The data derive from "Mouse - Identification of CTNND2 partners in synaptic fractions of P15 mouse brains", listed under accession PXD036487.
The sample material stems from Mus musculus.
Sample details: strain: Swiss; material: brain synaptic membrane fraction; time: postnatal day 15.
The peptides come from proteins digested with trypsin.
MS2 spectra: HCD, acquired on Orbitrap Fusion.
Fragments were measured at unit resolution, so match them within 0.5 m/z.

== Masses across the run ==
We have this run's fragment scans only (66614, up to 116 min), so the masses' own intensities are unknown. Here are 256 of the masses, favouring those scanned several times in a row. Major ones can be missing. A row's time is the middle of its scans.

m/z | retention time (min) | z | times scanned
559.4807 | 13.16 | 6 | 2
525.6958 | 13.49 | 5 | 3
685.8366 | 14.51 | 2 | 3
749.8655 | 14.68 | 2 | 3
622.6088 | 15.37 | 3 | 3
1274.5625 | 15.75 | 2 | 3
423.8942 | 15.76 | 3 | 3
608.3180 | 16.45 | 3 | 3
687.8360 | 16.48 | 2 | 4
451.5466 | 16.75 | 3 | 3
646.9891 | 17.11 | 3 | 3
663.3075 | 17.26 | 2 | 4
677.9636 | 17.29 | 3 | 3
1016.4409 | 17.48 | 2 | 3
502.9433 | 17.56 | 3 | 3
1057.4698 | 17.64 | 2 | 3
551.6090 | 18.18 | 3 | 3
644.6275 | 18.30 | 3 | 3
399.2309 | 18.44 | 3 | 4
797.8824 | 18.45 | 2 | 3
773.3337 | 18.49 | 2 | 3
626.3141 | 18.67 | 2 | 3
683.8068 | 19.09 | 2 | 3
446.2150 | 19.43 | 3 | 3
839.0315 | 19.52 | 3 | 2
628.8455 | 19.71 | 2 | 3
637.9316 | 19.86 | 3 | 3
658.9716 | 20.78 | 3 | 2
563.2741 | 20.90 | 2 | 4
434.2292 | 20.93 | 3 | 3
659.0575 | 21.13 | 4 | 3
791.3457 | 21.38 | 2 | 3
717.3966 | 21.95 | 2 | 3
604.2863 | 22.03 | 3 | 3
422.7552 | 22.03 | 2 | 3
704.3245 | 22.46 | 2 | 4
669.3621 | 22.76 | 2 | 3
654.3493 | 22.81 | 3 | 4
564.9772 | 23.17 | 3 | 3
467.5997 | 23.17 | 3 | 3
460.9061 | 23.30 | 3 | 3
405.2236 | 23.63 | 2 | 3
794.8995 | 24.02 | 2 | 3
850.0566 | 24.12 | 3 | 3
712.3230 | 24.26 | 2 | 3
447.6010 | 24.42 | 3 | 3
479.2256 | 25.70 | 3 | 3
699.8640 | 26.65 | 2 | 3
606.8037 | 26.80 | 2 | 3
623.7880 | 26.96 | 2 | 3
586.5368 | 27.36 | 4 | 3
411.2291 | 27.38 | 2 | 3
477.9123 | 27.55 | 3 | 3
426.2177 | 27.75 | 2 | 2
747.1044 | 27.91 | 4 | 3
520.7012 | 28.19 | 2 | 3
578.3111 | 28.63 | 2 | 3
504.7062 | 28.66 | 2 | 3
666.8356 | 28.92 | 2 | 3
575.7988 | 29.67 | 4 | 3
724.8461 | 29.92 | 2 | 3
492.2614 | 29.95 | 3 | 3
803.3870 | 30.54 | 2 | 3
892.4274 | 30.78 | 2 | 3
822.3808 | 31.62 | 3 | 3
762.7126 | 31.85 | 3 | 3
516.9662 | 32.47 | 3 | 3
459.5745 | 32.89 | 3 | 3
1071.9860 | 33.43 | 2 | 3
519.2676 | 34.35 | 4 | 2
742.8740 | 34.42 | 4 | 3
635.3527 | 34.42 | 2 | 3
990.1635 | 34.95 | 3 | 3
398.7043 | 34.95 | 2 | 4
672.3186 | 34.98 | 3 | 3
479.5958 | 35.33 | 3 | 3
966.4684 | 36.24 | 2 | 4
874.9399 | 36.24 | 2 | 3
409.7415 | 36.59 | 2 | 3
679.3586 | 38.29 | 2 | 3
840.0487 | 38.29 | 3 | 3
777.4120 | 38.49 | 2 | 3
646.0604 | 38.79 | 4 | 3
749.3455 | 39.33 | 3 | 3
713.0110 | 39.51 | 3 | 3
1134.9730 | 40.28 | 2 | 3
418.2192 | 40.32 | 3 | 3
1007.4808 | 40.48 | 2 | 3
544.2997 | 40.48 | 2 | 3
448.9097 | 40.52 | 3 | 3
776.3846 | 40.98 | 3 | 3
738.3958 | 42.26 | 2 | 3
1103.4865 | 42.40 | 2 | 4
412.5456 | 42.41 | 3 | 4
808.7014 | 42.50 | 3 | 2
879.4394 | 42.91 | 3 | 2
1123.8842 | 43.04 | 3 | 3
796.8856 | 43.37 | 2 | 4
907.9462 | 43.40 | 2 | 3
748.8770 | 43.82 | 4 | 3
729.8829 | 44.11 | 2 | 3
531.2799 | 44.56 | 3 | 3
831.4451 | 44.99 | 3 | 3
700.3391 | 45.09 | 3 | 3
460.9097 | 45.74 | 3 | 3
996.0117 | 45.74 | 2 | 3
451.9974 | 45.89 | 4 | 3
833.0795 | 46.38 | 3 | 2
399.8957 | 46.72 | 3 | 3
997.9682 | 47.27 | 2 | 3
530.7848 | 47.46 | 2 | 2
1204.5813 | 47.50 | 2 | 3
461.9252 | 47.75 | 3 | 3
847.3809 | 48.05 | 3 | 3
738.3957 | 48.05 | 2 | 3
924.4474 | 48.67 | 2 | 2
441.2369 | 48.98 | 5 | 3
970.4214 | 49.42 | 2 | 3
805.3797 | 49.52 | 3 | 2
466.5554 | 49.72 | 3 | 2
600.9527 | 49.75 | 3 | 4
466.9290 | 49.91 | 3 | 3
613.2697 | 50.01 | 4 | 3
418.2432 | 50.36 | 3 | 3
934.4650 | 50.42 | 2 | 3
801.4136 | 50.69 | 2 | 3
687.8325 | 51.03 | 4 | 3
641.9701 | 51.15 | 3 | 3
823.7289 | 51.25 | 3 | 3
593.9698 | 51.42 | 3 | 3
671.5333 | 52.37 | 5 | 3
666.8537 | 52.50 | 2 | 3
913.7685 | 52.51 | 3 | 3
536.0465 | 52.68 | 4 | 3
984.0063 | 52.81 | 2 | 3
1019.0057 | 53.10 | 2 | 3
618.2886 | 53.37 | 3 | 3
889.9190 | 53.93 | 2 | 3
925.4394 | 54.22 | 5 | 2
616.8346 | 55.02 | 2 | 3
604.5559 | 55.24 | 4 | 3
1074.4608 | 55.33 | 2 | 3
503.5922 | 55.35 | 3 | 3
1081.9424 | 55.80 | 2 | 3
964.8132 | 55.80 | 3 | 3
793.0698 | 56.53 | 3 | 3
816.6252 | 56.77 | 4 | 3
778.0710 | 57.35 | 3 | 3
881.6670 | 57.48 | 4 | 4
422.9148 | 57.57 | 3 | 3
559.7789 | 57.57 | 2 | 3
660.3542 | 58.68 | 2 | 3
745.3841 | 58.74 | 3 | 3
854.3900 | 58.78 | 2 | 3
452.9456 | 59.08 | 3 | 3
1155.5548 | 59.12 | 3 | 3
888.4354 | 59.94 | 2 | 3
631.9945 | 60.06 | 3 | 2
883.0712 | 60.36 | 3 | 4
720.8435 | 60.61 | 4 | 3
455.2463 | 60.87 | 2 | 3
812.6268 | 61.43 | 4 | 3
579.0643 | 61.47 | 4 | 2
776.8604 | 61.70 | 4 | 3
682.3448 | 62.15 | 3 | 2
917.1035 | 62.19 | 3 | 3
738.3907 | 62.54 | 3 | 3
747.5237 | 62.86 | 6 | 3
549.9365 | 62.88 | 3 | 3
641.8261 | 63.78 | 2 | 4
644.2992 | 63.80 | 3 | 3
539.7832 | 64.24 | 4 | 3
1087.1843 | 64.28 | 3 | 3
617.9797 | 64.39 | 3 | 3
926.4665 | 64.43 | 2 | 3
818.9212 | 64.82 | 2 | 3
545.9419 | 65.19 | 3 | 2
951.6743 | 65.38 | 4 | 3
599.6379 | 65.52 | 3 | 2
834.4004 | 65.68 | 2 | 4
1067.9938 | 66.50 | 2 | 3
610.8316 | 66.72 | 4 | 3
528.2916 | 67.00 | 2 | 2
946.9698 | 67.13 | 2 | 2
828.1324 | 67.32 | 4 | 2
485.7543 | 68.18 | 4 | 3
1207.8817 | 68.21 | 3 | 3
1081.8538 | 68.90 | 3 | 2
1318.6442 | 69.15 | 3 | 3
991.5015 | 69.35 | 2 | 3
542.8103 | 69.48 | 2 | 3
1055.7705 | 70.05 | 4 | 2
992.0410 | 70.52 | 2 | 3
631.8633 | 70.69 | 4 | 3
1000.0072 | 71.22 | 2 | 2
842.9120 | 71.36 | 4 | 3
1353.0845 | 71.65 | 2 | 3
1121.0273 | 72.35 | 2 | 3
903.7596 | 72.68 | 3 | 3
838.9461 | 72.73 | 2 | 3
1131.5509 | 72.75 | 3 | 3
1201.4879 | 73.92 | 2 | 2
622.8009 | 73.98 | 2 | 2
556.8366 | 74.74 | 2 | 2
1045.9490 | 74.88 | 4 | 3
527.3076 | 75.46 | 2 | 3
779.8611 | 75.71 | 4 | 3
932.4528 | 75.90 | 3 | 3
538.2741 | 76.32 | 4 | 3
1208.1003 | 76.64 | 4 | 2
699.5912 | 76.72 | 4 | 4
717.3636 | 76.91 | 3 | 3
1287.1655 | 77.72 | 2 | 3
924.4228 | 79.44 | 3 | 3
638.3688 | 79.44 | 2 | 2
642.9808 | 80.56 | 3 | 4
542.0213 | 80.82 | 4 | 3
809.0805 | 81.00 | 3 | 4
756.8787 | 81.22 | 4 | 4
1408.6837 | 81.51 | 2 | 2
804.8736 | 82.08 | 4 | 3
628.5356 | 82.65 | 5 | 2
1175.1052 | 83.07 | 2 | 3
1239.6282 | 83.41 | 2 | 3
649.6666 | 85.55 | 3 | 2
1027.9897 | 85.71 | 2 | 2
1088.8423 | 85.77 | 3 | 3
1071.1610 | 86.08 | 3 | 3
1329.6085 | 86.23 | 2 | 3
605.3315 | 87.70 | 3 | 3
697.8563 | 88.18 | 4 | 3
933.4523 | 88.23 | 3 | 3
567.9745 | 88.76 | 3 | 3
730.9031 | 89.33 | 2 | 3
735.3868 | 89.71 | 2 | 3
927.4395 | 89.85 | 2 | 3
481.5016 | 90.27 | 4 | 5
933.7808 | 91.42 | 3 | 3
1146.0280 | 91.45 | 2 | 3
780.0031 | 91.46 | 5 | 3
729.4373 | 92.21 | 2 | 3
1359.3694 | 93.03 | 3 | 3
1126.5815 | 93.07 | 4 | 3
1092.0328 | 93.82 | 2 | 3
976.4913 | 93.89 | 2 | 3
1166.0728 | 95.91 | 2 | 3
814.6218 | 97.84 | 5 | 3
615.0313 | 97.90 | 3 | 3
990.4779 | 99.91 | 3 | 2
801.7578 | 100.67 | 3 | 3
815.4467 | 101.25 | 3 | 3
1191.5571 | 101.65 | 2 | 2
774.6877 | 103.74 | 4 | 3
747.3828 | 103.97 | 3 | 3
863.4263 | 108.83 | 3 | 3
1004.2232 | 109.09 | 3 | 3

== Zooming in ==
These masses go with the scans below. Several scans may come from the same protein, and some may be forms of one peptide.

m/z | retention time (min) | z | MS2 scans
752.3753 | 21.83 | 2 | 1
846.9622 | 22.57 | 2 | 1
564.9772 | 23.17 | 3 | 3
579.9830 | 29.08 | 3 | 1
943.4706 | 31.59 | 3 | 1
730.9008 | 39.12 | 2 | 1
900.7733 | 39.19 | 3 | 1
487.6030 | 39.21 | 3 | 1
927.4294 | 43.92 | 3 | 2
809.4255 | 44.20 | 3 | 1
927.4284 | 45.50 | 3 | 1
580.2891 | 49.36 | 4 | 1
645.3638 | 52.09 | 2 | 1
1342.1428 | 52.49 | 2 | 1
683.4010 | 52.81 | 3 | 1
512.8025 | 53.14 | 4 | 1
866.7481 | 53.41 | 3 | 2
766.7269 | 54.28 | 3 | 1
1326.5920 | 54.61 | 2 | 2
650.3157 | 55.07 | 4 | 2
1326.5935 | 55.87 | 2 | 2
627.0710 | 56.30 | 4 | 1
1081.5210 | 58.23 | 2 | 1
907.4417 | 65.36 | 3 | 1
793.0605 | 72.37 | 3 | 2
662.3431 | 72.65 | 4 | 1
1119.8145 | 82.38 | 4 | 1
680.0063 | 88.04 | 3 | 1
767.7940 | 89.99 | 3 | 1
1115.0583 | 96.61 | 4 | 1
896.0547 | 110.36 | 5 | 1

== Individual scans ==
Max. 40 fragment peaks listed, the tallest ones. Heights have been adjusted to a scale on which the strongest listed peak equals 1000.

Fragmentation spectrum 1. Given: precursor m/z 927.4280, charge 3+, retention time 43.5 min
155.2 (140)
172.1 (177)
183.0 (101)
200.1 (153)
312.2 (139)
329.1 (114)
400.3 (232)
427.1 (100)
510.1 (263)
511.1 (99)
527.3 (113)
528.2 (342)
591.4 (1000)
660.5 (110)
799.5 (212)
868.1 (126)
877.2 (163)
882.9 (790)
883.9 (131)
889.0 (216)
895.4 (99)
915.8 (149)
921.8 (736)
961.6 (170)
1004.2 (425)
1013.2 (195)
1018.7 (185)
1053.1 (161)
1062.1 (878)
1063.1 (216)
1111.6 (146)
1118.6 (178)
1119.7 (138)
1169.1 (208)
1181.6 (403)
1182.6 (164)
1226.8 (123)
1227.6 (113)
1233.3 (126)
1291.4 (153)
Fragment annotation: a2 = 172.1, b2-17 = 183.0, b2 = 200.1, b3-17 = 312.2, b3 = 329.1, y3 = 400.3, b4-17 = 427.1, b5-18 or y15-98^3+ = 527.3, b5-17 = 528.2, y11^2+ = 591.4, y7 = 799.5, y17-98^2+ = 877.2, precursor-18^3+ = 921.8, y18^2+ = 961.6, y20-98^2+ = 1013.2, y19^2+ = 1018.7, y20-18^2+ = 1053.1, y20^2+ = 1062.1, y21^2+ = 1118.6, y22^2+ = 1169.1, y11 = 1181.6, y11 iso1 = 1182.6, y23^2+ = 1226.8, y24^2+ = 1291.4
ID: QAEDTISNASSQLSS[+79.9663]PPTSPQSSPRK [tentative] or QAEDTISNASSQLS[+79.9663]SPPTSPQSSPRK [speculative] or QAEDTISNAS[+79.9663]SQLSSPPTSPQSSPRK [speculative] or QAEDTISNASS[+79.9663]QLSSPPTSPQSSPRK [speculative]
From: Rap guanine nucleotide exchange factor 2 (Rapgef2, Q8CHG7)

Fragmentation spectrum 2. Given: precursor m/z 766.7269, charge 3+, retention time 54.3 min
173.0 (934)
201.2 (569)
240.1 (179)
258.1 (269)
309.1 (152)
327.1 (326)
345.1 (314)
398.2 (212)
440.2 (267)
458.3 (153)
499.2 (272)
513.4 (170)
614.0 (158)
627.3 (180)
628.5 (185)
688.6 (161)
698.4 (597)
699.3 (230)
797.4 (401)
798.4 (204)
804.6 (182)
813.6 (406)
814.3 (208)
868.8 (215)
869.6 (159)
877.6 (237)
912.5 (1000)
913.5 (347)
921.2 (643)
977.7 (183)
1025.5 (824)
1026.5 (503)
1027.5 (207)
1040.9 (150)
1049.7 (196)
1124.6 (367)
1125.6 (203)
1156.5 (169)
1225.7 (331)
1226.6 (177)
Fragment annotation: a2 or b4^2+ = 173.0, b2 = 201.2, b3-18 = 240.1, b3 = 258.1, b4-18 = 327.1, b4 = 345.1, y4 = 398.2, b5-18 = 440.2, b5 = 458.3, y5 = 499.2, y10^2+ = 513.4, y6 = 627.3, b14-18^2+ = 628.5, y7 = 698.4, y7 iso1 = 699.3, y8 = 797.4, y8 iso1 = 798.4, y17-18^2+ = 804.6, y17^2+ = 813.6, y18^2+ = 877.6, y9 = 912.5, y9 iso1 = 913.5, y19^2+ = 921.2, y20^2+ = 977.7, y10 = 1025.5, y10 iso1 = 1026.5, y22^2+ = 1049.7, y11 = 1124.6, y11 iso1 = 1125.6, b13-18 = 1156.5, y12 = 1225.7, y12 iso1 = 1226.6
ID: SLGSLSQGSANATVLDVAQTGGHK [firm]
From: Rap guanine nucleotide exchange factor 2 (Rapgef2, Q8CHG7)

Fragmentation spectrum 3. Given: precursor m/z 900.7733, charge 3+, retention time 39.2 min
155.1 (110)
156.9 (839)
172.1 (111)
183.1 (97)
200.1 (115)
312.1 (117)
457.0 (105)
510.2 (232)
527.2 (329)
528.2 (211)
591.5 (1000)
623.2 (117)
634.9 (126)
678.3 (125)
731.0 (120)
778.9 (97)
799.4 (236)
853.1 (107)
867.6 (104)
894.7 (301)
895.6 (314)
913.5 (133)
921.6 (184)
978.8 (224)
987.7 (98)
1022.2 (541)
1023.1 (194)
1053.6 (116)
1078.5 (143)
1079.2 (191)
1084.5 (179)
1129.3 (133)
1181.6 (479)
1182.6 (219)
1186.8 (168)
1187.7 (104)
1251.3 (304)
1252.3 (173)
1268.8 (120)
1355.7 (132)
Fragment annotation: a2 = 172.1, b2-17 = 183.1, b2 = 200.1, b3-17 = 312.1, b5-18 or y15-18^3+ = 527.2, y12^2+ = 634.9, y13^2+ = 678.3, y7 = 799.4, precursor-18^3+ = 894.7, b9-17 = 913.5, y18^2+ = 921.6, y19^2+ = 978.8, y9 = 987.7, y20^2+ = 1022.2, y21^2+ = 1078.5, y10 = 1084.5, y22^2+ = 1129.3, y11 = 1181.6, y11 iso1 = 1182.6, y23^2+ = 1186.8, y24^2+ = 1251.3, y12 or b25-18^2+ = 1268.8, y13 = 1355.7
ID: QAEDTISNASSQLSSPPTSPQSSPRK [firm]
From: Rap guanine nucleotide exchange factor 2 (Rapgef2, Q8CHG7)

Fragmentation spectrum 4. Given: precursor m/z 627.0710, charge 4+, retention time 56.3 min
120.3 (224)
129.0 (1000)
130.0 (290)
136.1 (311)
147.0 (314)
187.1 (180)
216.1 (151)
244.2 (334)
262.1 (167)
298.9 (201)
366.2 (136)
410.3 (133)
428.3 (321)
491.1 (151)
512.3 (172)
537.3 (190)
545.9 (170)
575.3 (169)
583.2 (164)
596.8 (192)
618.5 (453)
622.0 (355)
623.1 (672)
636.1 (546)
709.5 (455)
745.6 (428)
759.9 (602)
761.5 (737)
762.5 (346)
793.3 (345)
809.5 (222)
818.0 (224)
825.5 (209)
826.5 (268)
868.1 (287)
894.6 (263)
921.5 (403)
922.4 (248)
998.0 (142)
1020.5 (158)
Fragment annotation: immonium F = 120.3, y1-18 = 129.0, y1 = 147.0, a2 = 216.1, b2 = 244.2, b7^2+ = 428.3, y4 = 537.3, y16^3+ = 596.8, y11^2+ = 618.5, y5 or b11^2+ = 636.1, y14^2+ = 761.5, b14^2+ or y21^3+ = 793.3, y16^2+ = 894.6, y8 = 921.5, y8 iso1 = 922.4, y9 = 1020.5
ID: KDLTFLHEGNDSKVDGLVNFEK [good]
From: Rap guanine nucleotide exchange factor 2 (Rapgef2, Q8CHG7)

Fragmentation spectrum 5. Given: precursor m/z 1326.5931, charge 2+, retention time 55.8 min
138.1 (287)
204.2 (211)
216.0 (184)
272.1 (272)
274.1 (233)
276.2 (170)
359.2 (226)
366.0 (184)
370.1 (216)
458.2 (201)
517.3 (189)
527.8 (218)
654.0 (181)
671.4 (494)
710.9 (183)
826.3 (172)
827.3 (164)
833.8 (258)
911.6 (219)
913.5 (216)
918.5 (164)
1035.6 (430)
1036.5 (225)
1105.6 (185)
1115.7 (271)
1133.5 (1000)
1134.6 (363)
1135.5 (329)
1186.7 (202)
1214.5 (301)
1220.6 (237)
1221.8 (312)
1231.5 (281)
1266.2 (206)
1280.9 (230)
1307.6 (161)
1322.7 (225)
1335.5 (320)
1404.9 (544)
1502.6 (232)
Compared with scan 3, the neutral mass is about 48.13 Da lighter. Moved by the same mass: scan 3's y10 to 1036.5 (y9 here), y11 to 1133.5 (y10 here), y13 to 1307.6 (y12 here).
Fragment annotation: y2 = 272.1, y3 = 359.2, a5 = 517.3, y6 = 671.4, y13^2+ = 710.9, b9-17 = 913.5, y10-98 = 1035.6, y9 = 1036.5, y10 = 1133.5, y10 iso1 = 1134.6, b12-18 = 1214.5, y11 = 1220.6, y12 = 1307.6, y13-98 = 1322.7
ID: QAEDTISNASSQLSSPPTS[+79.9663]PQSSPR [fair] or QAEDTISNASSQLSSPPT[+79.9663]SPQSSPR [speculative]
From: Rap guanine nucleotide exchange factor 2 (Rapgef2, Q8CHG7)

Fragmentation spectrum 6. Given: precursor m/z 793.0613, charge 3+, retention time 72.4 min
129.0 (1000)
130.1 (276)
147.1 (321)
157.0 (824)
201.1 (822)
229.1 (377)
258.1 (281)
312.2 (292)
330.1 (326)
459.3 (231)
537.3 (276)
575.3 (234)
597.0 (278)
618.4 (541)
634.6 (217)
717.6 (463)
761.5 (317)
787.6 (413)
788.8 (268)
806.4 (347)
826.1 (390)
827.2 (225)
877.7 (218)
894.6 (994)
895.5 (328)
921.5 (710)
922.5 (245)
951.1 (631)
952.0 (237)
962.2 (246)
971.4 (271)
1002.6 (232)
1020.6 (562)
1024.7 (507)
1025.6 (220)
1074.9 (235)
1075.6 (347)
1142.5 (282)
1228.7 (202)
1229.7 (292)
Against scan 4, the neutral mass is about 128.09 Da lighter. Recurring here: scan 4's y1, y4, y8, y9, y11^2+, y14^2+, y16^2+ and y16^3+.
Fragment annotation: y1-18 = 129.0, y1 = 147.1, a2 = 201.1, b2 = 229.1, y2-18 = 258.1, b3-18 = 312.2, b3 = 330.1, b4-18 = 459.3, y4 = 537.3, y10^2+ or b16-18^3+ = 575.3, y16^3+ = 597.0, y11^2+ = 618.4, y17^3+ = 634.6, y14^2+ = 761.5, y7 = 806.4, y15^2+ = 826.1, y16^2+ = 894.6, y8 = 921.5, y8 iso1 = 922.5, y17^2+ = 951.1, y9-18 = 1002.6, y9 = 1020.6, y18^2+ = 1024.7, y19^2+ = 1074.9, b10 = 1142.5
ID: DLTFLHEGNDSKVDGLVNFEK [firm]
From: Rap guanine nucleotide exchange factor 2 (Rapgef2, Q8CHG7)

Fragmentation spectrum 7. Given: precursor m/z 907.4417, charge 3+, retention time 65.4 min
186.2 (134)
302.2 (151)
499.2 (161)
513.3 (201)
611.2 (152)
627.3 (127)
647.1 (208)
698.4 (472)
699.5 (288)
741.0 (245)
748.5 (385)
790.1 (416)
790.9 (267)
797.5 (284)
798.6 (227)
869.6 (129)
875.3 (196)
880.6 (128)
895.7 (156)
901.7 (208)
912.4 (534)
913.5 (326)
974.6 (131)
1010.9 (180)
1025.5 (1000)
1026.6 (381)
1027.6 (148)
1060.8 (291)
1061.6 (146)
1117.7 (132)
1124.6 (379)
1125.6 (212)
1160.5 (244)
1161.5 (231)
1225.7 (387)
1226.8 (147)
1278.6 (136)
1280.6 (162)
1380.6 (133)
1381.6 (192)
Fragment annotation: y5 = 499.2, y10^2+ = 513.3, y6 = 627.3, y7 = 698.4, b14^2+ = 748.5, b15-18^2+ = 790.1, y8 = 797.5, precursor-18^3+ = 901.7, y9 = 912.4, y9 iso1 = 913.5, y10 = 1025.5, y10 iso1 = 1026.6, y11 = 1124.6, y11 iso1 = 1125.6, y12 = 1225.7, y12 iso1 = 1226.8, b25-18^2+ = 1278.6
ID: WRS[+79.9663]LGSLSQGSANATVLDVAQTGGHK [speculative] or WRSLGS[+79.9663]LSQGSANATVLDVAQTGGHK [speculative] or WRSLGSLS[+79.9663]QGSANATVLDVAQTGGHK [speculative] or WRSLGSLSQGS[+79.9663]ANATVLDVAQTGGHK [speculative]
From: Rap guanine nucleotide exchange factor 2 (Rapgef2, Q8CHG7)

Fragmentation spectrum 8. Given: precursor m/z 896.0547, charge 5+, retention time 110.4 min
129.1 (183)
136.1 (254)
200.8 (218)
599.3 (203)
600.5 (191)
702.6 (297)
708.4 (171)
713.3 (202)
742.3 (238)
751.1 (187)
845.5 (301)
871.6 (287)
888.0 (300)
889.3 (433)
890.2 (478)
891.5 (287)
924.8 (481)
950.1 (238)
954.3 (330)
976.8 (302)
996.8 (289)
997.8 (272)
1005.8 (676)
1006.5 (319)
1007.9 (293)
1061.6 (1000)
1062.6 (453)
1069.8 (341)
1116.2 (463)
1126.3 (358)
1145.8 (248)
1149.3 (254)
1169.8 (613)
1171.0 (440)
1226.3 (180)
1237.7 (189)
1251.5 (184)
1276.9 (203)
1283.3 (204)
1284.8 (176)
Fragment annotation: y1-18 = 129.1, immonium Y = 136.1, y5 = 599.3, y21^3+ = 751.1, y18^2+ = 954.3, y19^2+ = 1005.8, y20^2+ = 1069.8, y21^2+ = 1126.3, y22^2+ = 1169.8, y23^2+ = 1226.3, y24^2+ = 1276.9, b22^2+ = 1284.8
ID: QYLSNLELEMDEESLQTLSLQCEPATSTLPKNPGDKKPVK as its M+2 isotope [tentative]
From: Rap guanine nucleotide exchange factor 2 (Rapgef2, Q8CHG7), if the peptide is right

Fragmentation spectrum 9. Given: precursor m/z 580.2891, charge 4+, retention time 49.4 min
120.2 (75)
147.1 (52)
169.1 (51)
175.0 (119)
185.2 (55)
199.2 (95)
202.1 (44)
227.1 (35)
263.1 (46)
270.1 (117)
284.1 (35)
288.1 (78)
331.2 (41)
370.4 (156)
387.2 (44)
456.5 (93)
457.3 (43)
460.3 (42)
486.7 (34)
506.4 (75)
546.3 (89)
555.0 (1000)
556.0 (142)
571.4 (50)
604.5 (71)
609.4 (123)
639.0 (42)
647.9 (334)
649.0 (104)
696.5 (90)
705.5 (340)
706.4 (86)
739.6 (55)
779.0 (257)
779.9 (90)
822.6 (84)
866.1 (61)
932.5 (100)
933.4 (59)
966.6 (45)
Fragment annotation: immonium F = 120.2, a2 = 147.1, y1 or b2 = 175.0, b3-18 = 270.1, b3 = 288.1, y2 = 331.2, b4 = 387.2, y3 = 460.3, y8^2+ = 506.4, y9^2+ = 555.0, y10^2+ = 604.5, y11^2+ = 647.9, y12-18^2+ = 696.5, y12^2+ = 705.5, y13^2+ = 779.0, y14^2+ = 822.6, y15^2+ = 866.1, y17^2+ = 966.6
ID: SSIVSNSSFDSVPVSLHDERR [firm]
From: Rap guanine nucleotide exchange factor 2 (Rapgef2, Q8CHG7)

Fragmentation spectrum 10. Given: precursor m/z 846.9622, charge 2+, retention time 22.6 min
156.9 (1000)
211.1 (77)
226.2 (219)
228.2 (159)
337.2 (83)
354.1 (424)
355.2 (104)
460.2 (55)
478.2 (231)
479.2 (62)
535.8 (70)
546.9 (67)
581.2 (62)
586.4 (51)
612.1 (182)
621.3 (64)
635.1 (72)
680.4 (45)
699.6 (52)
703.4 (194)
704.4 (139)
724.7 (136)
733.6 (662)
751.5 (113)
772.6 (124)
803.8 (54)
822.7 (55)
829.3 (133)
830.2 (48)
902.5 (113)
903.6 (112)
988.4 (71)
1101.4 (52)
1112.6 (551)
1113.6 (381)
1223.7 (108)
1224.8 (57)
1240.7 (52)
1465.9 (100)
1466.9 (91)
Fragment annotation: b2-17 = 211.1, b2 = 228.2, y4-18 = 460.2, y4 = 478.2, y4 iso1 = 479.2, b5 = 581.2, y11^2+ = 621.3, y6 = 703.4, y13^2+ = 733.6, y8 = 902.5, y10 = 1112.6, y10 iso1 = 1113.6, y11-17 = 1223.7, y11-17 iso1 = 1224.8, y11 = 1240.7, y13 = 1465.9, y13 iso1 = 1466.9
ID: VQPQQPLAQPQPPHK [good]
From: Rap guanine nucleotide exchange factor 2 (Rapgef2, Q8CHG7)

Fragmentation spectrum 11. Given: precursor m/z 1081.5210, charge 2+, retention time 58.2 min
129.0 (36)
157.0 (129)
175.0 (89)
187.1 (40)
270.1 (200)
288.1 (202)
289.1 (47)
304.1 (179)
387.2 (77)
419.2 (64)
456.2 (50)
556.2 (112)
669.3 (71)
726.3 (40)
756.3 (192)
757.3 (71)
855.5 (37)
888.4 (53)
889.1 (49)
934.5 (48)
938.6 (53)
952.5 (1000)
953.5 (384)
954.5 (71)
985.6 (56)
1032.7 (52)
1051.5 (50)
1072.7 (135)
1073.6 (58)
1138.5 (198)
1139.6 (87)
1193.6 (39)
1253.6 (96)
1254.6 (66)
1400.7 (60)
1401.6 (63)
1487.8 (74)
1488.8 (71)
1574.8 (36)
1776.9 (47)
Against scan 9, this peptide measures about 156.10 Da lighter. The peaks in common include scan 9's b3 and b4. Moved by the same mass, divided by the ion's charge: scan 9's y3 to 304.1 (y2 here), y17^2+ to 888.4 (y16^2+ here).
Fragment annotation: b2-18 = 157.0, b2 or y1 = 175.0, b3-18 = 270.1, b3 = 288.1, y2 = 304.1, b4 = 387.2, y3 = 419.2, b5-18 = 456.2, y4 = 556.2, y5 = 669.3, y6 = 756.3, y6 iso1 = 757.3, y7 = 855.5, y16^2+ = 888.4, y8-18 = 934.5, y8 = 952.5, y8 iso1 = 953.5, y9 = 1051.5, precursor-18^2+ = 1072.7, y10 = 1138.5, y10 iso1 = 1139.6, b12-17 = 1193.6, y11 = 1253.6, y11 iso1 = 1254.6, y12 = 1400.7, y12 iso1 = 1401.6, y13 = 1487.8, y13 iso1 = 1488.8, y14 = 1574.8
ID: SSIVSNSSFDSVPVSLHDER [firm]
From: Rap guanine nucleotide exchange factor 2 (Rapgef2, Q8CHG7)

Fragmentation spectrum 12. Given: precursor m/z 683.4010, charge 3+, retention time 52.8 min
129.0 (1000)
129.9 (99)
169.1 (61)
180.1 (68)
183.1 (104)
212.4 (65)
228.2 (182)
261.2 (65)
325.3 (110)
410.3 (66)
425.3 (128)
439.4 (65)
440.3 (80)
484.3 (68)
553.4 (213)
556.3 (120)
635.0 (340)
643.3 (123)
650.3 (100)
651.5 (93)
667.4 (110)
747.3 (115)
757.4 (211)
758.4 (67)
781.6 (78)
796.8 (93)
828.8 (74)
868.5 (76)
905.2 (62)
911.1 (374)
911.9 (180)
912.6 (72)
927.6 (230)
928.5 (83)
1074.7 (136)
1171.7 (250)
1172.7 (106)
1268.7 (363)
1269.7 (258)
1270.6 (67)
Fragment annotation: y1-18 = 129.0, b2 = 228.2, b3 = 325.3, b8^2+ = 439.4, y5 = 556.3, y12^2+ = 635.0, y6 = 643.3, b6 = 667.4, b14^2+ = 747.3, y7 = 757.4, y7 iso1 = 758.4, y17^2+ = 911.1, y9 = 927.6, y9 iso1 = 928.5, y10 = 1074.7, y11 = 1171.7, y11 iso1 = 1172.7, y12 = 1268.7, y12 iso1 = 1269.7
ID: KVPVKDLPPFGINSPQALK [firm]
From: Rap guanine nucleotide exchange factor 2 (Rapgef2, Q8CHG7)

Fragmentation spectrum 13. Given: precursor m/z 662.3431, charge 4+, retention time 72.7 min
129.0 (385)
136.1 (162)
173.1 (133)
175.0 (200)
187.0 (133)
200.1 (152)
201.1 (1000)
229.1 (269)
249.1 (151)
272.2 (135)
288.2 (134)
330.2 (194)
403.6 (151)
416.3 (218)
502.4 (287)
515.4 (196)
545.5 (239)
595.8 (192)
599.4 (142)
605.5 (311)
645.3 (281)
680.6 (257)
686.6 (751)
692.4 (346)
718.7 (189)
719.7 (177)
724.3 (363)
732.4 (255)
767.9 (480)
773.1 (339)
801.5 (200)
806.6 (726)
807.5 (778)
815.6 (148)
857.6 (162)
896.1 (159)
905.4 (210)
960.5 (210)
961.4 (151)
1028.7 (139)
Compared with scan 6, this peptide measures about 269.18 Da heavier. The peaks in common include scan 6's b2 and b3. Moved by the same mass, divided by the ion's charge: scan 6's y1 to 416.3 (y3 here), y4 to 806.6 (y6 here), y14^2+ to 896.1 (y16^2+ here), y15^2+ to 960.5 (y17^2+ here), y16^3+ to 686.6 (y18^3+ here).
Fragment annotation: y1 = 175.0, a2 = 201.1, b2 = 229.1, y2 = 288.2, b3 = 330.2, y3 = 416.3, y13^3+ = 502.4, y4 = 545.5, y10^2+ = 595.8, y11^2+ = 645.3, y18^3+ = 686.6, y5 = 692.4, y19^3+ = 724.3, y20^3+ = 773.1, y6 = 806.6, y16^2+ = 896.1, y7 = 905.4, y17^2+ = 960.5
ID: DLTFLHEGNDSKVDGLVNFEKLR [firm]
From: Rap guanine nucleotide exchange factor 2 (Rapgef2, Q8CHG7)

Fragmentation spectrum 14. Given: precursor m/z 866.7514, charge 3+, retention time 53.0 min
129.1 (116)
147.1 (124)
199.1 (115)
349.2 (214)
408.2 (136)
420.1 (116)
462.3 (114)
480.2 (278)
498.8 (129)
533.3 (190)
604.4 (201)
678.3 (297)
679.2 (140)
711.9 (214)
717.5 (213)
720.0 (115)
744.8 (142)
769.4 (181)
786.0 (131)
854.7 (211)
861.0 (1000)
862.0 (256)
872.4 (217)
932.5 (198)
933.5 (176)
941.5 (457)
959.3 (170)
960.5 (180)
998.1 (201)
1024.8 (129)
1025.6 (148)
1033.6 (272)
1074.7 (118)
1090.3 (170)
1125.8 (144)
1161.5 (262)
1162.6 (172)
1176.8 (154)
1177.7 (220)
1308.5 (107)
Fragment annotation: y3 or b3 = 349.2, y7^2+ = 408.2, b4 = 420.1, y4 = 462.3, y9^2+ = 480.2, b5 = 533.3, b6 = 604.4, y6 = 678.3, y6 iso1 = 679.2, y13^2+ = 711.9, b7 = 717.5, y14^2+ = 769.4, precursor-18^3+ = 861.0, y8 = 872.4, y18-18^2+ = 932.5, y18^2+ = 941.5, y9 = 959.3, y19^2+ = 998.1, y20^2+ or a11 = 1033.6, y21^2+ = 1090.3, y22^2+ or b22^2+ = 1125.8, y11 = 1161.5, y11 iso1 = 1162.6, y12 = 1308.5
ID: KGYALALSGTVDNFSDSGHSEISSR [firm]
From: Rap guanine nucleotide exchange factor 2 (Rapgef2, Q8CHG7)

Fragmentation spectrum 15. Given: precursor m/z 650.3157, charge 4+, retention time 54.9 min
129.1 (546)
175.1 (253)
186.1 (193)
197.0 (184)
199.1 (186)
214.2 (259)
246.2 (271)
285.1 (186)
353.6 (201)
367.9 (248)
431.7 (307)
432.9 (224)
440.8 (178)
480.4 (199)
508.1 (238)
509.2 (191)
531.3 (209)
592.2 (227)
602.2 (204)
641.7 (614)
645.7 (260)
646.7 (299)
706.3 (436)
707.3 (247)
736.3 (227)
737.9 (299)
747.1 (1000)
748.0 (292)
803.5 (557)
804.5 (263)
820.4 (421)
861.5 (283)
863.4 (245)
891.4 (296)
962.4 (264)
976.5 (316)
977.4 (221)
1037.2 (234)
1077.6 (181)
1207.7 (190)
Fragment annotation: y1 = 175.1, b2 = 186.1, b9^2+ = 431.7, y9^2+ = 480.4, b11^2+ = 531.3, b16^2+ = 820.4, b9 = 861.5, b10 = 962.4
ID: KGYALALSGTVDNFSDSGHSEISSR [good]
From: Rap guanine nucleotide exchange factor 2 (Rapgef2, Q8CHG7)

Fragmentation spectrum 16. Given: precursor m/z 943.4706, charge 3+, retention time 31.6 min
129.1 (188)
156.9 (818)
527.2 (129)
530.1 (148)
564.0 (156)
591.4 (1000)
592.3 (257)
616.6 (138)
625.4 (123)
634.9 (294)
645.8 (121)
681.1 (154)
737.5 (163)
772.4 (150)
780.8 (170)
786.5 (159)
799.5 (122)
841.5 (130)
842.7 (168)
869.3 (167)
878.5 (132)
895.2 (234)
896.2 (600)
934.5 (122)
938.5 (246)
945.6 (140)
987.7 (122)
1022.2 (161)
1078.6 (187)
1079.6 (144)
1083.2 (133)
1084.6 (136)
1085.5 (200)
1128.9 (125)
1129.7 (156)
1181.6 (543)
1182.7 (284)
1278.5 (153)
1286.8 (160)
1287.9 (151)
Against scan 3, this peptide measures about 128.09 Da heavier. Recurring here: scan 3's y7, y10, y11, y12^2+, y20^2+ and y21^2+.
Fragment annotation: y1-18 or b2^2+ = 129.1, b10^2+ = 530.1, y11^2+ or y17^3+ = 591.4, y12^2+ = 634.9, b13^2+ = 681.1, b14^2+ = 737.5, b15^2+ = 780.8, b7 = 786.5, y7 = 799.5, y16^2+ = 842.7, y9 or b9 = 987.7, y20^2+ = 1022.2, y21^2+ = 1078.6, y10 = 1084.6, y11 = 1181.6, y11 iso1 = 1182.7, y25^2+ = 1286.8
ID: KQAEDTISNASSQLSSPPTSPQSSPRK [firm]
From: Rap guanine nucleotide exchange factor 2 (Rapgef2, Q8CHG7)

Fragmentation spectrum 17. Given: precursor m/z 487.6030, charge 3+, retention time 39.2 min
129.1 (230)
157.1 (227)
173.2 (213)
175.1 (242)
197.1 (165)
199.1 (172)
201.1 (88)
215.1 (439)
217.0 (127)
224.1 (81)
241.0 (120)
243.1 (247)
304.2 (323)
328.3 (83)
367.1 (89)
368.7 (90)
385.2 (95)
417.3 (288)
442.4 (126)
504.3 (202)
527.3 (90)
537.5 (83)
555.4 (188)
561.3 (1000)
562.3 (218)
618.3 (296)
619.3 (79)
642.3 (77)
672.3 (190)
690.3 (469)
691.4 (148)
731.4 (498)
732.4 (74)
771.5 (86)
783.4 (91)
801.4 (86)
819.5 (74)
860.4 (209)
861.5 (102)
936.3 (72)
Fragment annotation: y1-18 = 157.1, y1 = 175.1, b2-18 = 224.1, y2 = 304.2, y3 = 417.3, b4 = 442.4, y4 = 504.3, b5-18 = 537.5, b5 = 555.4, y5 = 561.3, y5 iso1 = 562.3, b6 = 642.3, y6-18 = 672.3, y6 = 690.3, y6 iso1 = 691.4, b7 = 771.5, y7-18 = 801.4, y7 = 819.5
ID: KILSLSEEGSLER [firm]
From: Rap guanine nucleotide exchange factor 2 (Rapgef2, Q8CHG7)

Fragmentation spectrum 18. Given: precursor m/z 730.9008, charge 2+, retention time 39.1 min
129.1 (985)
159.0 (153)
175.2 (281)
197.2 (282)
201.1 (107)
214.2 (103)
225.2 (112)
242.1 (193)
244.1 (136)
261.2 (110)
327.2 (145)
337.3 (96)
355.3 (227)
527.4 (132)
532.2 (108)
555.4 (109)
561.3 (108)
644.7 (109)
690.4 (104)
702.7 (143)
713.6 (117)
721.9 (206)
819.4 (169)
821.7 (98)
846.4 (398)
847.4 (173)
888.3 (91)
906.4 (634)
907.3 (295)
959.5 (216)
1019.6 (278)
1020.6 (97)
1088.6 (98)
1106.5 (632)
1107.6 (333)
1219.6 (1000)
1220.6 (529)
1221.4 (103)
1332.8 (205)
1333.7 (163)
The same neutral mass as scan 17, at another charge and at about the same time. Shared peaks include scan 17's b5, y1, y5, y6 and y7.
Fragment annotation: y1 = 175.2, a2 = 214.2, b2-17 = 225.2, b2 = 242.1, a3 = 327.2, b3-18 = 337.3, b3 = 355.3, a5 = 527.4, b5 = 555.4, y5 = 561.3, y6 = 690.4, precursor-18^2+ = 721.9, y7 = 819.4, y8-18 = 888.3, y8 = 906.4, y8 iso1 = 907.3, y9 = 1019.6, y9 iso1 = 1020.6, y10-18 = 1088.6, y10 = 1106.5, y10 iso1 = 1107.6, y11 = 1219.6, y11 iso1 = 1220.6, y12 = 1332.8, y12 iso1 = 1333.7
ID: KILSLSEEGSLER [firm]
From: Rap guanine nucleotide exchange factor 2 (Rapgef2, Q8CHG7)

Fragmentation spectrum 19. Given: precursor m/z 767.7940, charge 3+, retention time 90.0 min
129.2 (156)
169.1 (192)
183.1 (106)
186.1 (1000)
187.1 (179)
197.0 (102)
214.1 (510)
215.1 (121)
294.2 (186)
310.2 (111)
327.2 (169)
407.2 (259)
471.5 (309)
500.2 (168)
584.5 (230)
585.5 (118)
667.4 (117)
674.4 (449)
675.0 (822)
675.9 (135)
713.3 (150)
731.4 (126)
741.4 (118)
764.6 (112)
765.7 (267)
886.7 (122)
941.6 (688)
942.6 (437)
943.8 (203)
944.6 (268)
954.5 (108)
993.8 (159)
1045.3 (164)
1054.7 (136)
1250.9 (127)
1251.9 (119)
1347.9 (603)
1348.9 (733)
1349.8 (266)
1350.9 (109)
Fragment annotation: a2 = 186.1, b2-17 = 197.0, b2 = 214.1, b3-17 = 310.2, b3 = 327.2, y8^2+ = 471.5, y5 = 584.5, y5 iso1 = 585.5, y12^2+ = 674.4, b7 = 713.3, y6 = 731.4, y8 = 941.6, y8 iso1 = 942.6, y17^2+ = 944.6, b9 = 954.5, y9 = 1054.7, y11 = 1250.9, y11 iso1 = 1251.9, y12 = 1347.9
ID: NVLSGQNLQPPVIPLFPVIKK [firm]
From: Rap guanine nucleotide exchange factor 2 (Rapgef2, Q8CHG7)

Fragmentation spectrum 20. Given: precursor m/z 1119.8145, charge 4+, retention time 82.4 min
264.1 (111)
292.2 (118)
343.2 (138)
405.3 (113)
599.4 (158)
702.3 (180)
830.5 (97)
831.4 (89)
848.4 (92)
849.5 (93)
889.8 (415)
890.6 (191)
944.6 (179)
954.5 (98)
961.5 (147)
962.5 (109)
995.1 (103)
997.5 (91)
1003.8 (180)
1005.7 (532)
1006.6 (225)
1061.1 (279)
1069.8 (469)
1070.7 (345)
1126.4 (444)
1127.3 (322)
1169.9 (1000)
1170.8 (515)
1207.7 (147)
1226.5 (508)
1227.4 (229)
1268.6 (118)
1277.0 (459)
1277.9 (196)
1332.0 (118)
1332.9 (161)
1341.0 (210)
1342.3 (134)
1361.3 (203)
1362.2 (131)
Fragment annotation: a2 = 264.1, b2 = 292.2, y3 = 343.2, b3 = 405.3, y5 = 599.4, b6-17 = 702.3, b7-18 = 830.5, b7 = 848.4, y17^2+ = 889.8, b8-17 = 944.6, b8 = 961.5, b8 iso1 = 962.5, y19^2+ = 1005.7, y20^2+ = 1069.8, y21^2+ = 1126.4, y22^2+ = 1169.9, y11 = 1207.7, y23^2+ = 1226.5, y24^2+ = 1277.0, y25^2+ = 1341.0
ID: QYLSNLELEMDEESLQTLSLQCEPATSTLPKNPGDKKPVK as its M+2 isotope [good]
From: Rap guanine nucleotide exchange factor 2 (Rapgef2, Q8CHG7)

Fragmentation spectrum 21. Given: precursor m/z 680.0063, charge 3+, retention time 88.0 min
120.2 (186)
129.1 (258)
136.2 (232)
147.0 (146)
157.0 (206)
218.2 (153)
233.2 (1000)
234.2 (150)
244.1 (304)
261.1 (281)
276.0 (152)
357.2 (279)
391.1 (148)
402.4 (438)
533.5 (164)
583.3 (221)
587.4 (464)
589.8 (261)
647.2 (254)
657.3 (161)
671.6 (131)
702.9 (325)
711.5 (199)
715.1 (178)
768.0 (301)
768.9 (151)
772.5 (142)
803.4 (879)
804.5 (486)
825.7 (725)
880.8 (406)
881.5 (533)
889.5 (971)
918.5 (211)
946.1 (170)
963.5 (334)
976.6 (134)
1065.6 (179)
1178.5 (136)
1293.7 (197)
Fragment annotation: immonium F = 120.2, y1-18 = 129.1, y1 = 147.0, y2 = 218.2, a2 = 233.2, b2 = 261.1, y7^2+ = 402.4, y9^2+ = 533.5, y10^2+ = 589.8, y11^2+ = 647.2, y12^2+ = 711.5, y13^2+ = 768.0, y7 = 803.4, y7 iso1 = 804.5, y14^2+ = 825.7, y15^2+ = 889.5, y8 = 918.5, y9 = 1065.6, y10 = 1178.5, y11 = 1293.7
ID: LFQDLQDLFDPSRNMAK [firm]
From: Rap guanine nucleotide exchange factor 2 (Rapgef2, Q8CHG7)

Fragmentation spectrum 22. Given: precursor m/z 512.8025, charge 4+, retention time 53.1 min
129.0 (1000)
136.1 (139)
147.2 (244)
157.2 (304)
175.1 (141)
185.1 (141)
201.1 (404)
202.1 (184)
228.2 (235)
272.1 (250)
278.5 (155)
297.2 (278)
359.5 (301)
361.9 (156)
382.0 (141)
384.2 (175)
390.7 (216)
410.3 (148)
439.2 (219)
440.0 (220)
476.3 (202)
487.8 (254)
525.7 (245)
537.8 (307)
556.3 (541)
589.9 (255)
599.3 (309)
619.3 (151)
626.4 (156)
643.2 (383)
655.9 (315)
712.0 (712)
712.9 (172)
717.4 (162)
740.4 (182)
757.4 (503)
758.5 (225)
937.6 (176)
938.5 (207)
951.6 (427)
The same neutral mass as scan 12, at another charge and at about the same time. Shared peaks include scan 12's b2, y5, y6 and y7.
Fragment annotation: y1 = 147.2, b2 = 228.2, a3 = 297.2, b7^2+ = 390.7, b9^2+ = 487.8, y10^2+ = 537.8, y5 = 556.3, b11^2+ = 589.9, y6 = 643.2, y7 = 757.4, y7 iso1 = 758.5, b18^2+ = 951.6
ID: KVPVKDLPPFGINSPQALK [firm]
From: Rap guanine nucleotide exchange factor 2 (Rapgef2, Q8CHG7)

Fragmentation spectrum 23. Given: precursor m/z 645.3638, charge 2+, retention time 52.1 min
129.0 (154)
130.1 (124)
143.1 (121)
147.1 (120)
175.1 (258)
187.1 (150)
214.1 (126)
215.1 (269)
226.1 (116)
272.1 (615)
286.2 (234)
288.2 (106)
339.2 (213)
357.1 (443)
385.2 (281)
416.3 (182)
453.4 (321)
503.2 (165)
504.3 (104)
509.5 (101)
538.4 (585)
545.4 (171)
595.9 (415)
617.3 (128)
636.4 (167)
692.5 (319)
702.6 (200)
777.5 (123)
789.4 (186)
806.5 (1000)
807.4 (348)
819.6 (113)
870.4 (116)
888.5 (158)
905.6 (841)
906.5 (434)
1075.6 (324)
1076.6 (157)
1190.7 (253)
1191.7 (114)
Against scan 13, this peptide measures about 1356.63 Da lighter. Shared peaks include scan 13's y1, y2, y3, y4, y5, y6, y7 and y10^2+.
Fragment annotation: y1 = 175.1, a2 = 187.1, b2 = 215.1, b3 = 272.1, y2 = 288.2, a4 = 357.1, b4 = 385.2, y3 = 416.3, y7^2+ = 453.4, y9^2+ = 538.4, y4 = 545.4, y10^2+ = 595.9, precursor-18^2+ = 636.4, y5 = 692.5, y6-17 = 789.4, y6 = 806.5, y6 iso1 = 807.4, y7-17 = 888.5, y7 = 905.6, y7 iso1 = 906.5, y9 = 1075.6, y9 iso1 = 1076.6, y10 = 1190.7, y10 iso1 = 1191.7
ID: VDGLVNFEKLR [firm]
From: Rap guanine nucleotide exchange factor 2 (Rapgef2, Q8CHG7)

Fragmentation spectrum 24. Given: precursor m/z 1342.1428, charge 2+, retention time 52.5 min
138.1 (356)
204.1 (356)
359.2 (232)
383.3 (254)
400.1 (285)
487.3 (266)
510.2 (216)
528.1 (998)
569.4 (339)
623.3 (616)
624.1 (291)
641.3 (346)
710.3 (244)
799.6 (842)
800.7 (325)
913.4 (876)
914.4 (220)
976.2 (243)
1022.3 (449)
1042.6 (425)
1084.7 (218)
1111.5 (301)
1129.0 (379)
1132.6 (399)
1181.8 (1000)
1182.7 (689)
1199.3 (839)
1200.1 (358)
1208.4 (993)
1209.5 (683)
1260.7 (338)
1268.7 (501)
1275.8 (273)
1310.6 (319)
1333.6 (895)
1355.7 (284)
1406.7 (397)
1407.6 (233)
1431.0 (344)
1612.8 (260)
Against scan 3, this peptide measures about 17.03 Da lighter. Recurring here: that scan's y7, y10, y11, y13, y20^2+ and y22^2+.
Fragment annotation: y3-17 = 383.3, y3 = 400.1, y4 = 487.3, b5-18 = 510.2, b5 = 528.1, b6-18 = 623.3, b6 = 641.3, b7-18 = 710.3, y7 = 799.6, y7 iso1 = 800.7, b9 = 913.4, b9 iso1 = 914.4, y20^2+ = 1022.3, y10 = 1084.7, y22^2+ = 1129.0, y11 = 1181.8, y11 iso1 = 1182.7, y12 = 1268.7, b13-18 = 1310.6, y13 = 1355.7
ID: [-17.0265]-QAEDTISNASSQLSSPPTSPQSSPRK [good]
From: Rap guanine nucleotide exchange factor 2 (Rapgef2, Q8CHG7)

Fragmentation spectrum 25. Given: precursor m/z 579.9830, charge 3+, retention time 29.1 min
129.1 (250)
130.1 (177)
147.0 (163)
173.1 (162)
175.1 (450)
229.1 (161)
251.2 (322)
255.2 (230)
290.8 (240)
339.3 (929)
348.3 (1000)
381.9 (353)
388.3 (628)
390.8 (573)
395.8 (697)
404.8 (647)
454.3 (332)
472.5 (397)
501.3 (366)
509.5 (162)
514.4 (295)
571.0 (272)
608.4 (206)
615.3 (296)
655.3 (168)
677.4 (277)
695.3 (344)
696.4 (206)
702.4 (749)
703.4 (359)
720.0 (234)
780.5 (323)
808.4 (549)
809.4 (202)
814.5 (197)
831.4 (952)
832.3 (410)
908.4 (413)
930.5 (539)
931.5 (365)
Fragment annotation: y1 = 175.1, y5^2+ = 251.2, b4^2+ = 255.2, b6^2+ = 348.3, y4 = 388.3, b7^2+ = 404.8, b8^2+ = 454.3, y5 = 501.3, b5 = 608.4, y6 = 615.3, b6-18 = 677.4, b6 = 695.3, y7 = 702.4, y7 iso1 = 703.4, b7 = 808.4, b7 iso1 = 809.4, y8 = 831.4, y8 iso1 = 832.3, y9 = 930.5, y9 iso1 = 931.5
ID: QRHSVSIVESNLGVGR [firm]
From: Rap guanine nucleotide exchange factor 2 (Rapgef2, Q8CHG7)

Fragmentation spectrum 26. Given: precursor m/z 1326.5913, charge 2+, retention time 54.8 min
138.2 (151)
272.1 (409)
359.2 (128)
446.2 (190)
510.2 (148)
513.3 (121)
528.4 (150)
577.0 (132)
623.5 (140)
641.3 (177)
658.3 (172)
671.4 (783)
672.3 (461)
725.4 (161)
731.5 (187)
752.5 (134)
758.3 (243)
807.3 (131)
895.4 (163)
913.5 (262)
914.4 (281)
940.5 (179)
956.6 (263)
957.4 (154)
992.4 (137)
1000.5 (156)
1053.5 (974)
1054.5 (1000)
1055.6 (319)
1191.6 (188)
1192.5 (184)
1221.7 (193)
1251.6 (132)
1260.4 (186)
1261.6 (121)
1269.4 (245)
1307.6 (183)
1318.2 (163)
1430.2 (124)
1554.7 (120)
Fragment annotation: y2 = 272.1, y3 = 359.2, y4 = 446.2, b6-17 = 641.3, b6 = 658.3, y6 = 671.4, y7 = 758.3, b9-17 = 913.5, y9 = 956.6, y9 iso1 = 957.4, b10-17 = 1000.5, y10 = 1053.5, y20^2+ = 1054.5, y12 = 1307.6
ID: QAEDTISNASSQLSS[+79.9663]PPTSPQSSPR [good] or QAEDTISNASSQLS[+79.9663]SPPTSPQSSPR [speculative]
From: Rap guanine nucleotide exchange factor 2 (Rapgef2, Q8CHG7)

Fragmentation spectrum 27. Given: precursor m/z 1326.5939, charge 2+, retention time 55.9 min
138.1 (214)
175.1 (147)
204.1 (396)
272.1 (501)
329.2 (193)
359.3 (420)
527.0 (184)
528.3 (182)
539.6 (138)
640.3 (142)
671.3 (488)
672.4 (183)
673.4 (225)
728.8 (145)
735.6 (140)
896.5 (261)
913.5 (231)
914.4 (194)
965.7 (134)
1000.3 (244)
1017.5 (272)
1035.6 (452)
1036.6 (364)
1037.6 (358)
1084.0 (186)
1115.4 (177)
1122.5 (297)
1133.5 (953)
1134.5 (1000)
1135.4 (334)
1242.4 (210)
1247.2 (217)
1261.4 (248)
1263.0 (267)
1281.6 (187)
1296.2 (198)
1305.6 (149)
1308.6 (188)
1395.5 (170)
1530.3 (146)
Same precursor as scan 26. A modification may sit on another residue here, which would move the fragments between the two sites. Shared peaks include scan 26's y2, y3 and y6.
Fragment annotation: y1 = 175.1, y2 = 272.1, b3 = 329.2, y3 = 359.3, b6-18 = 640.3, y6 = 671.3, y6 iso1 = 672.4, b9-17 = 913.5, b10-17 = 1000.3, b10 = 1017.5, y10-98 = 1035.6, y10-18 = 1115.4, y11-98 = 1122.5, y10 = 1133.5, y24^2+ = 1263.0
ID: QAEDTISNASSQLSSPPTS[+79.9663]PQSSPR [fair] or QAEDTISNASSQLSSPPT[+79.9663]SPQSSPR [speculative]
From: Rap guanine nucleotide exchange factor 2 (Rapgef2, Q8CHG7)

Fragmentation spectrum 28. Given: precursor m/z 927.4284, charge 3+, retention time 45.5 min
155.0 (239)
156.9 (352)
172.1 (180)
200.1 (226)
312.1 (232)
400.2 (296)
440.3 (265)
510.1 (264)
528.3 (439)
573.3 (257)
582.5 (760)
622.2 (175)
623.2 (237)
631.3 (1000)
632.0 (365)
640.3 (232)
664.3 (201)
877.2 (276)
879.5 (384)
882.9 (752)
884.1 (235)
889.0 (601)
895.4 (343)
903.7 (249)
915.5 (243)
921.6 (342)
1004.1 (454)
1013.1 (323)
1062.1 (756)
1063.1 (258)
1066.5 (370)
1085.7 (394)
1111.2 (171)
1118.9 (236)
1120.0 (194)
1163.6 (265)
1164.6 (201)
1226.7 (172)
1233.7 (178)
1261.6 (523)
Against scan 3, this peptide measures about 79.97 Da heavier. The peaks in common include scan 3's b2. Shifted by that mass, divided by the ion's charge: scan 3's y7 to 879.5, y11 to 1261.6, y20^2+ to 1062.1, y21^2+ to 1118.9, y23^2+ to 1226.7.
Fragment annotation: a2 = 172.1, b2 = 200.1, b3-17 = 312.1, y3 = 400.2, y7^2+ = 440.3, b5-17 = 528.3, y11^2+ = 631.3, b6-18 = 640.3, b13-18^2+ = 664.3, y17-98^2+ = 877.2, y7 = 879.5, precursor-18^3+ = 921.6, y20-98^2+ = 1013.1, y20^2+ = 1062.1, y10-98 = 1066.5, y21^2+ = 1118.9, y11-98 = 1163.6, y23^2+ = 1226.7, y11 = 1261.6
ID: QAEDTISNASSQLSSPPTSPQSS[+79.9663]PRK [fair] or QAEDTISNASSQLSSPPTSPQS[+79.9663]SPRK [speculative]
From: Rap guanine nucleotide exchange factor 2 (Rapgef2, Q8CHG7)

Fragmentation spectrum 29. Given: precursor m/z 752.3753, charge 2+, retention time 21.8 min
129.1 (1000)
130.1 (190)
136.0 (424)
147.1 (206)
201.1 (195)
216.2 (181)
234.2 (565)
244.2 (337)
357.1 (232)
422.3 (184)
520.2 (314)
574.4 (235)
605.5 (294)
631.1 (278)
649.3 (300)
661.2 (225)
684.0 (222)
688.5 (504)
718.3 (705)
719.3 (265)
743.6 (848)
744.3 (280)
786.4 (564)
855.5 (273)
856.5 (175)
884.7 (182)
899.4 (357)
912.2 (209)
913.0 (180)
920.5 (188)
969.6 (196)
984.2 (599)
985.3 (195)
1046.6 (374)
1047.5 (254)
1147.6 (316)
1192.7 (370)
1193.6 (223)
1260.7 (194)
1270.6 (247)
Fragment annotation: y1-18 = 129.1, y1 = 147.1, a2 or y2-18 = 216.2, y2 = 234.2, b2 = 244.2, b3 = 357.1, y5 = 520.2, y10^2+ = 574.4, b5 = 605.5, y11^2+ = 631.1, y6 = 649.3, y12^2+ = 688.5, b6 = 718.3, b6 iso1 = 719.3, precursor-18^2+ = 743.6, precursor-17^2+ = 744.3, y7 = 786.4, b7 = 855.5, b7 iso1 = 856.5, y8 = 899.4, y9 = 1046.6, y9 iso1 = 1047.5, y10 = 1147.6, y11 = 1260.7, b11 = 1270.6
ID: KDLTFLHEGNDSK [firm]
From: Rap guanine nucleotide exchange factor 2 (Rapgef2, Q8CHG7)

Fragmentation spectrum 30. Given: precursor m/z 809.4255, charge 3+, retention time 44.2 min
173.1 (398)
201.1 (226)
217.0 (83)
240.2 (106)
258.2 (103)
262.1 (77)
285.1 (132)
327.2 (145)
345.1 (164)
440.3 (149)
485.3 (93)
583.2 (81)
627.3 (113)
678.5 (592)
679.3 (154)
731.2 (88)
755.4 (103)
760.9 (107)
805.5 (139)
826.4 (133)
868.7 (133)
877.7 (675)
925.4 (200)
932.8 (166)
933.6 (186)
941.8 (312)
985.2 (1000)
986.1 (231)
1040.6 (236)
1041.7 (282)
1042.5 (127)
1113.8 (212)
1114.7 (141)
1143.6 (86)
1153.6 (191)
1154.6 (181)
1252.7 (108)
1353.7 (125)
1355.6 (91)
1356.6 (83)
Relative to scan 2, the neutral mass is about 128.10 Da heavier. Recurring here: that scan's b2 and b4. Shifted by that mass: that scan's y5 to 627.3 (y6 here), y6 to 755.4 (y7 here), y7 to 826.4 (y8 here), y8 to 925.4 (y9 here), y9 to 1040.6 (y10 here).
Fragment annotation: a2 = 173.1, b2 = 201.1, b3-18 = 240.2, b3 or y2-17 = 258.2, b4 = 345.1, y6 = 627.3, y7 = 755.4, y15-18^2+ or b24^3+ = 760.9, y16^2+ = 805.5, y8 = 826.4, y18-18^2+ = 868.7, y18^2+ = 877.7, y9 = 925.4, y19^2+ = 941.8, y20^2+ = 985.2, y10 = 1040.6, y21^2+ = 1041.7, y23^2+ = 1113.8, y11 = 1153.6, y12 = 1252.7, y13 = 1353.7
ID: SLGSLSQGSANATVLDVAQTGGHKK [firm]
From: Rap guanine nucleotide exchange factor 2 (Rapgef2, Q8CHG7)

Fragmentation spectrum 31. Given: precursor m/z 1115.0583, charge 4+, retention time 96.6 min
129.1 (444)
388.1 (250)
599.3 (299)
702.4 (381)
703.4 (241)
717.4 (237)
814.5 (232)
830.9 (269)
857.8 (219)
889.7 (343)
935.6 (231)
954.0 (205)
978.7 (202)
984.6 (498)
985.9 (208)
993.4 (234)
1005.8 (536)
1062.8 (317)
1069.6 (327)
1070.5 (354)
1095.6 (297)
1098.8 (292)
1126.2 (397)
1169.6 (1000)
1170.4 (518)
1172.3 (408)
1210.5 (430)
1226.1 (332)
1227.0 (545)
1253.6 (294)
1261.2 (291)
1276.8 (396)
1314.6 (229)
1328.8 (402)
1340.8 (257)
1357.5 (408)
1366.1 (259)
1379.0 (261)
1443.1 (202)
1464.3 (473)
Fragment annotation: y1-18 = 129.1, b3 = 388.1, y5 = 599.3, b6 = 702.4, b7-17 = 814.5, y17^2+ or b15^2+ = 889.7, y19^2+ = 1005.8, y20^2+ = 1069.6, y21^2+ = 1126.2, y22^2+ = 1169.6, y32^3+ = 1172.3, y23^2+ = 1226.1, y24^2+ = 1276.8, y36^3+ = 1328.8, b23^2+ or y25^2+ = 1340.8, y37^3+ = 1357.5
ID: [-17.0265]-QYLSNLELEMDEESLQTLSLQCEPATSTLPKNPGDKKPVK [good]
From: Rap guanine nucleotide exchange factor 2 (Rapgef2, Q8CHG7)

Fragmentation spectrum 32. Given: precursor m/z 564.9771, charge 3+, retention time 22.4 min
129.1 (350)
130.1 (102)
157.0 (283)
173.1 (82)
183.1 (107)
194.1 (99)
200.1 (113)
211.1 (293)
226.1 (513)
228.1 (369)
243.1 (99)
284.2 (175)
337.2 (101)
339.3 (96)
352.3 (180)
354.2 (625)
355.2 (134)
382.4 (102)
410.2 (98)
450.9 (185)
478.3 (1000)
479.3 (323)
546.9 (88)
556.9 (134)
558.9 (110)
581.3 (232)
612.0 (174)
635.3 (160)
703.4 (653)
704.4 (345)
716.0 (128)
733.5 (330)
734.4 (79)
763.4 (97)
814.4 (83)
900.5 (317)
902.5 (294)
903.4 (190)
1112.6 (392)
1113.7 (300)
Same neutral mass as scan 10, in a different charge state and at about the same time. Shared peaks include that scan's b2, b5, y4, y6, y8, y10 and y13^2+.
Fragment annotation: y1-18 = 129.1, a2 = 200.1, b2-17 = 211.1, b2 = 228.1, y2 = 284.2, y9^3+ = 339.3, y6^2+ = 352.3, y4 = 478.3, y4 iso1 = 479.3, y10^2+ = 556.9, b5 = 581.3, y6 = 703.4, y6 iso1 = 704.4, y13^2+ = 733.5, y7-17 = 814.4, y8 = 902.5, y8 iso1 = 903.4, y10 = 1112.6, y10 iso1 = 1113.7
ID: VQPQQPLAQPQPPHK [good]
From: Rap guanine nucleotide exchange factor 2 (Rapgef2, Q8CHG7)

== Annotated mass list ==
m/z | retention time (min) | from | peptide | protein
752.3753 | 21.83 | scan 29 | KDLTFLHEGNDSK | Rapgef2
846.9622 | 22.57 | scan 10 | VQPQQPLAQPQPPHK | Rapgef2
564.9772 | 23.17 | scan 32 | VQPQQPLAQPQPPHK | Rapgef2
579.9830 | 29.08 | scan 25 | QRHSVSIVESNLGVGR | Rapgef2
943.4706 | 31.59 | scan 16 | KQAEDTISNASSQLSSPPTSPQSSPRK | Rapgef2
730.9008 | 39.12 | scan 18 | KILSLSEEGSLER | Rapgef2
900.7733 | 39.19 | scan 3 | QAEDTISNASSQLSSPPTSPQSSPRK | Rapgef2
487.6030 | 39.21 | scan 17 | KILSLSEEGSLER | Rapgef2
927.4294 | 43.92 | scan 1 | QAEDTISNASSQLSS[+79.9663]PPTSPQSSPRK (site uncertain) | Rapgef2
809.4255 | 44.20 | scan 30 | SLGSLSQGSANATVLDVAQTGGHKK | Rapgef2
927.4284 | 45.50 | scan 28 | QAEDTISNASSQLSSPPTSPQSS[+79.9663]PRK (site uncertain) | Rapgef2
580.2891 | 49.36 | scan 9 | SSIVSNSSFDSVPVSLHDERR | Rapgef2
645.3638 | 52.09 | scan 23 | VDGLVNFEKLR | Rapgef2
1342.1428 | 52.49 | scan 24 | [-17.0265]-QAEDTISNASSQLSSPPTSPQSSPRK | Rapgef2
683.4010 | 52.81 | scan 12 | KVPVKDLPPFGINSPQALK | Rapgef2
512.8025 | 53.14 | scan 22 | KVPVKDLPPFGINSPQALK | Rapgef2
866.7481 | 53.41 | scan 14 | KGYALALSGTVDNFSDSGHSEISSR | Rapgef2
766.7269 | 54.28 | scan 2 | SLGSLSQGSANATVLDVAQTGGHK | Rapgef2
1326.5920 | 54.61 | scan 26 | QAEDTISNASSQLSS[+79.9663]PPTSPQSSPR (site uncertain) | Rapgef2
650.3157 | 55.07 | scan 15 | KGYALALSGTVDNFSDSGHSEISSR | Rapgef2
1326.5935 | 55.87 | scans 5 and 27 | QAEDTISNASSQLSSPPTS[+79.9663]PQSSPR (site uncertain) | Rapgef2
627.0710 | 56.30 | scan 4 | KDLTFLHEGNDSKVDGLVNFEK | Rapgef2
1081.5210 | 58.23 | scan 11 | SSIVSNSSFDSVPVSLHDER | Rapgef2
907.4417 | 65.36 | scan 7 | WRS[+79.9663]LGSLSQGSANATVLDVAQTGGHK (site uncertain) | Rapgef2
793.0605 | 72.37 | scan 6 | DLTFLHEGNDSKVDGLVNFEK | Rapgef2
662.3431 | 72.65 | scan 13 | DLTFLHEGNDSKVDGLVNFEKLR | Rapgef2
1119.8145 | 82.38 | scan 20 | QYLSNLELEMDEESLQTLSLQCEPATSTLPKNPGDKKPVK as its M+2 isotope | Rapgef2
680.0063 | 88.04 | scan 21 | LFQDLQDLFDPSRNMAK | Rapgef2
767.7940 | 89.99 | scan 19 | NVLSGQNLQPPVIPLFPVIKK | Rapgef2
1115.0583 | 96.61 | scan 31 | [-17.0265]-QYLSNLELEMDEESLQTLSLQCEPATSTLPKNPGDKKPVK | Rapgef2
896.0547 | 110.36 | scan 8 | QYLSNLELEMDEESLQTLSLQCEPATSTLPKNPGDKKPVK as its M+2 isotope (uncertain) | Rapgef2, if the peptide is right

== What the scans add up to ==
- Scans 1, 2, 3, 4, 5, 6, 7, 9, 10, 11, 12, 13, 14, 15, 16, 17, 18, 19, 20, 21, 22, 23, 24, 25, 26, 27, 28, 29, 30, 31 and 32: 21 peptides of Rap guanine nucleotide exchange factor 2 (Rapgef2, Q8CHG7). These scans cover residues 836-852, 855-898, 928-954, 979-1018, 1034-1048, 1066-1097 and 1100-1187 of its 1496 residues. Scan 8 may belong here too.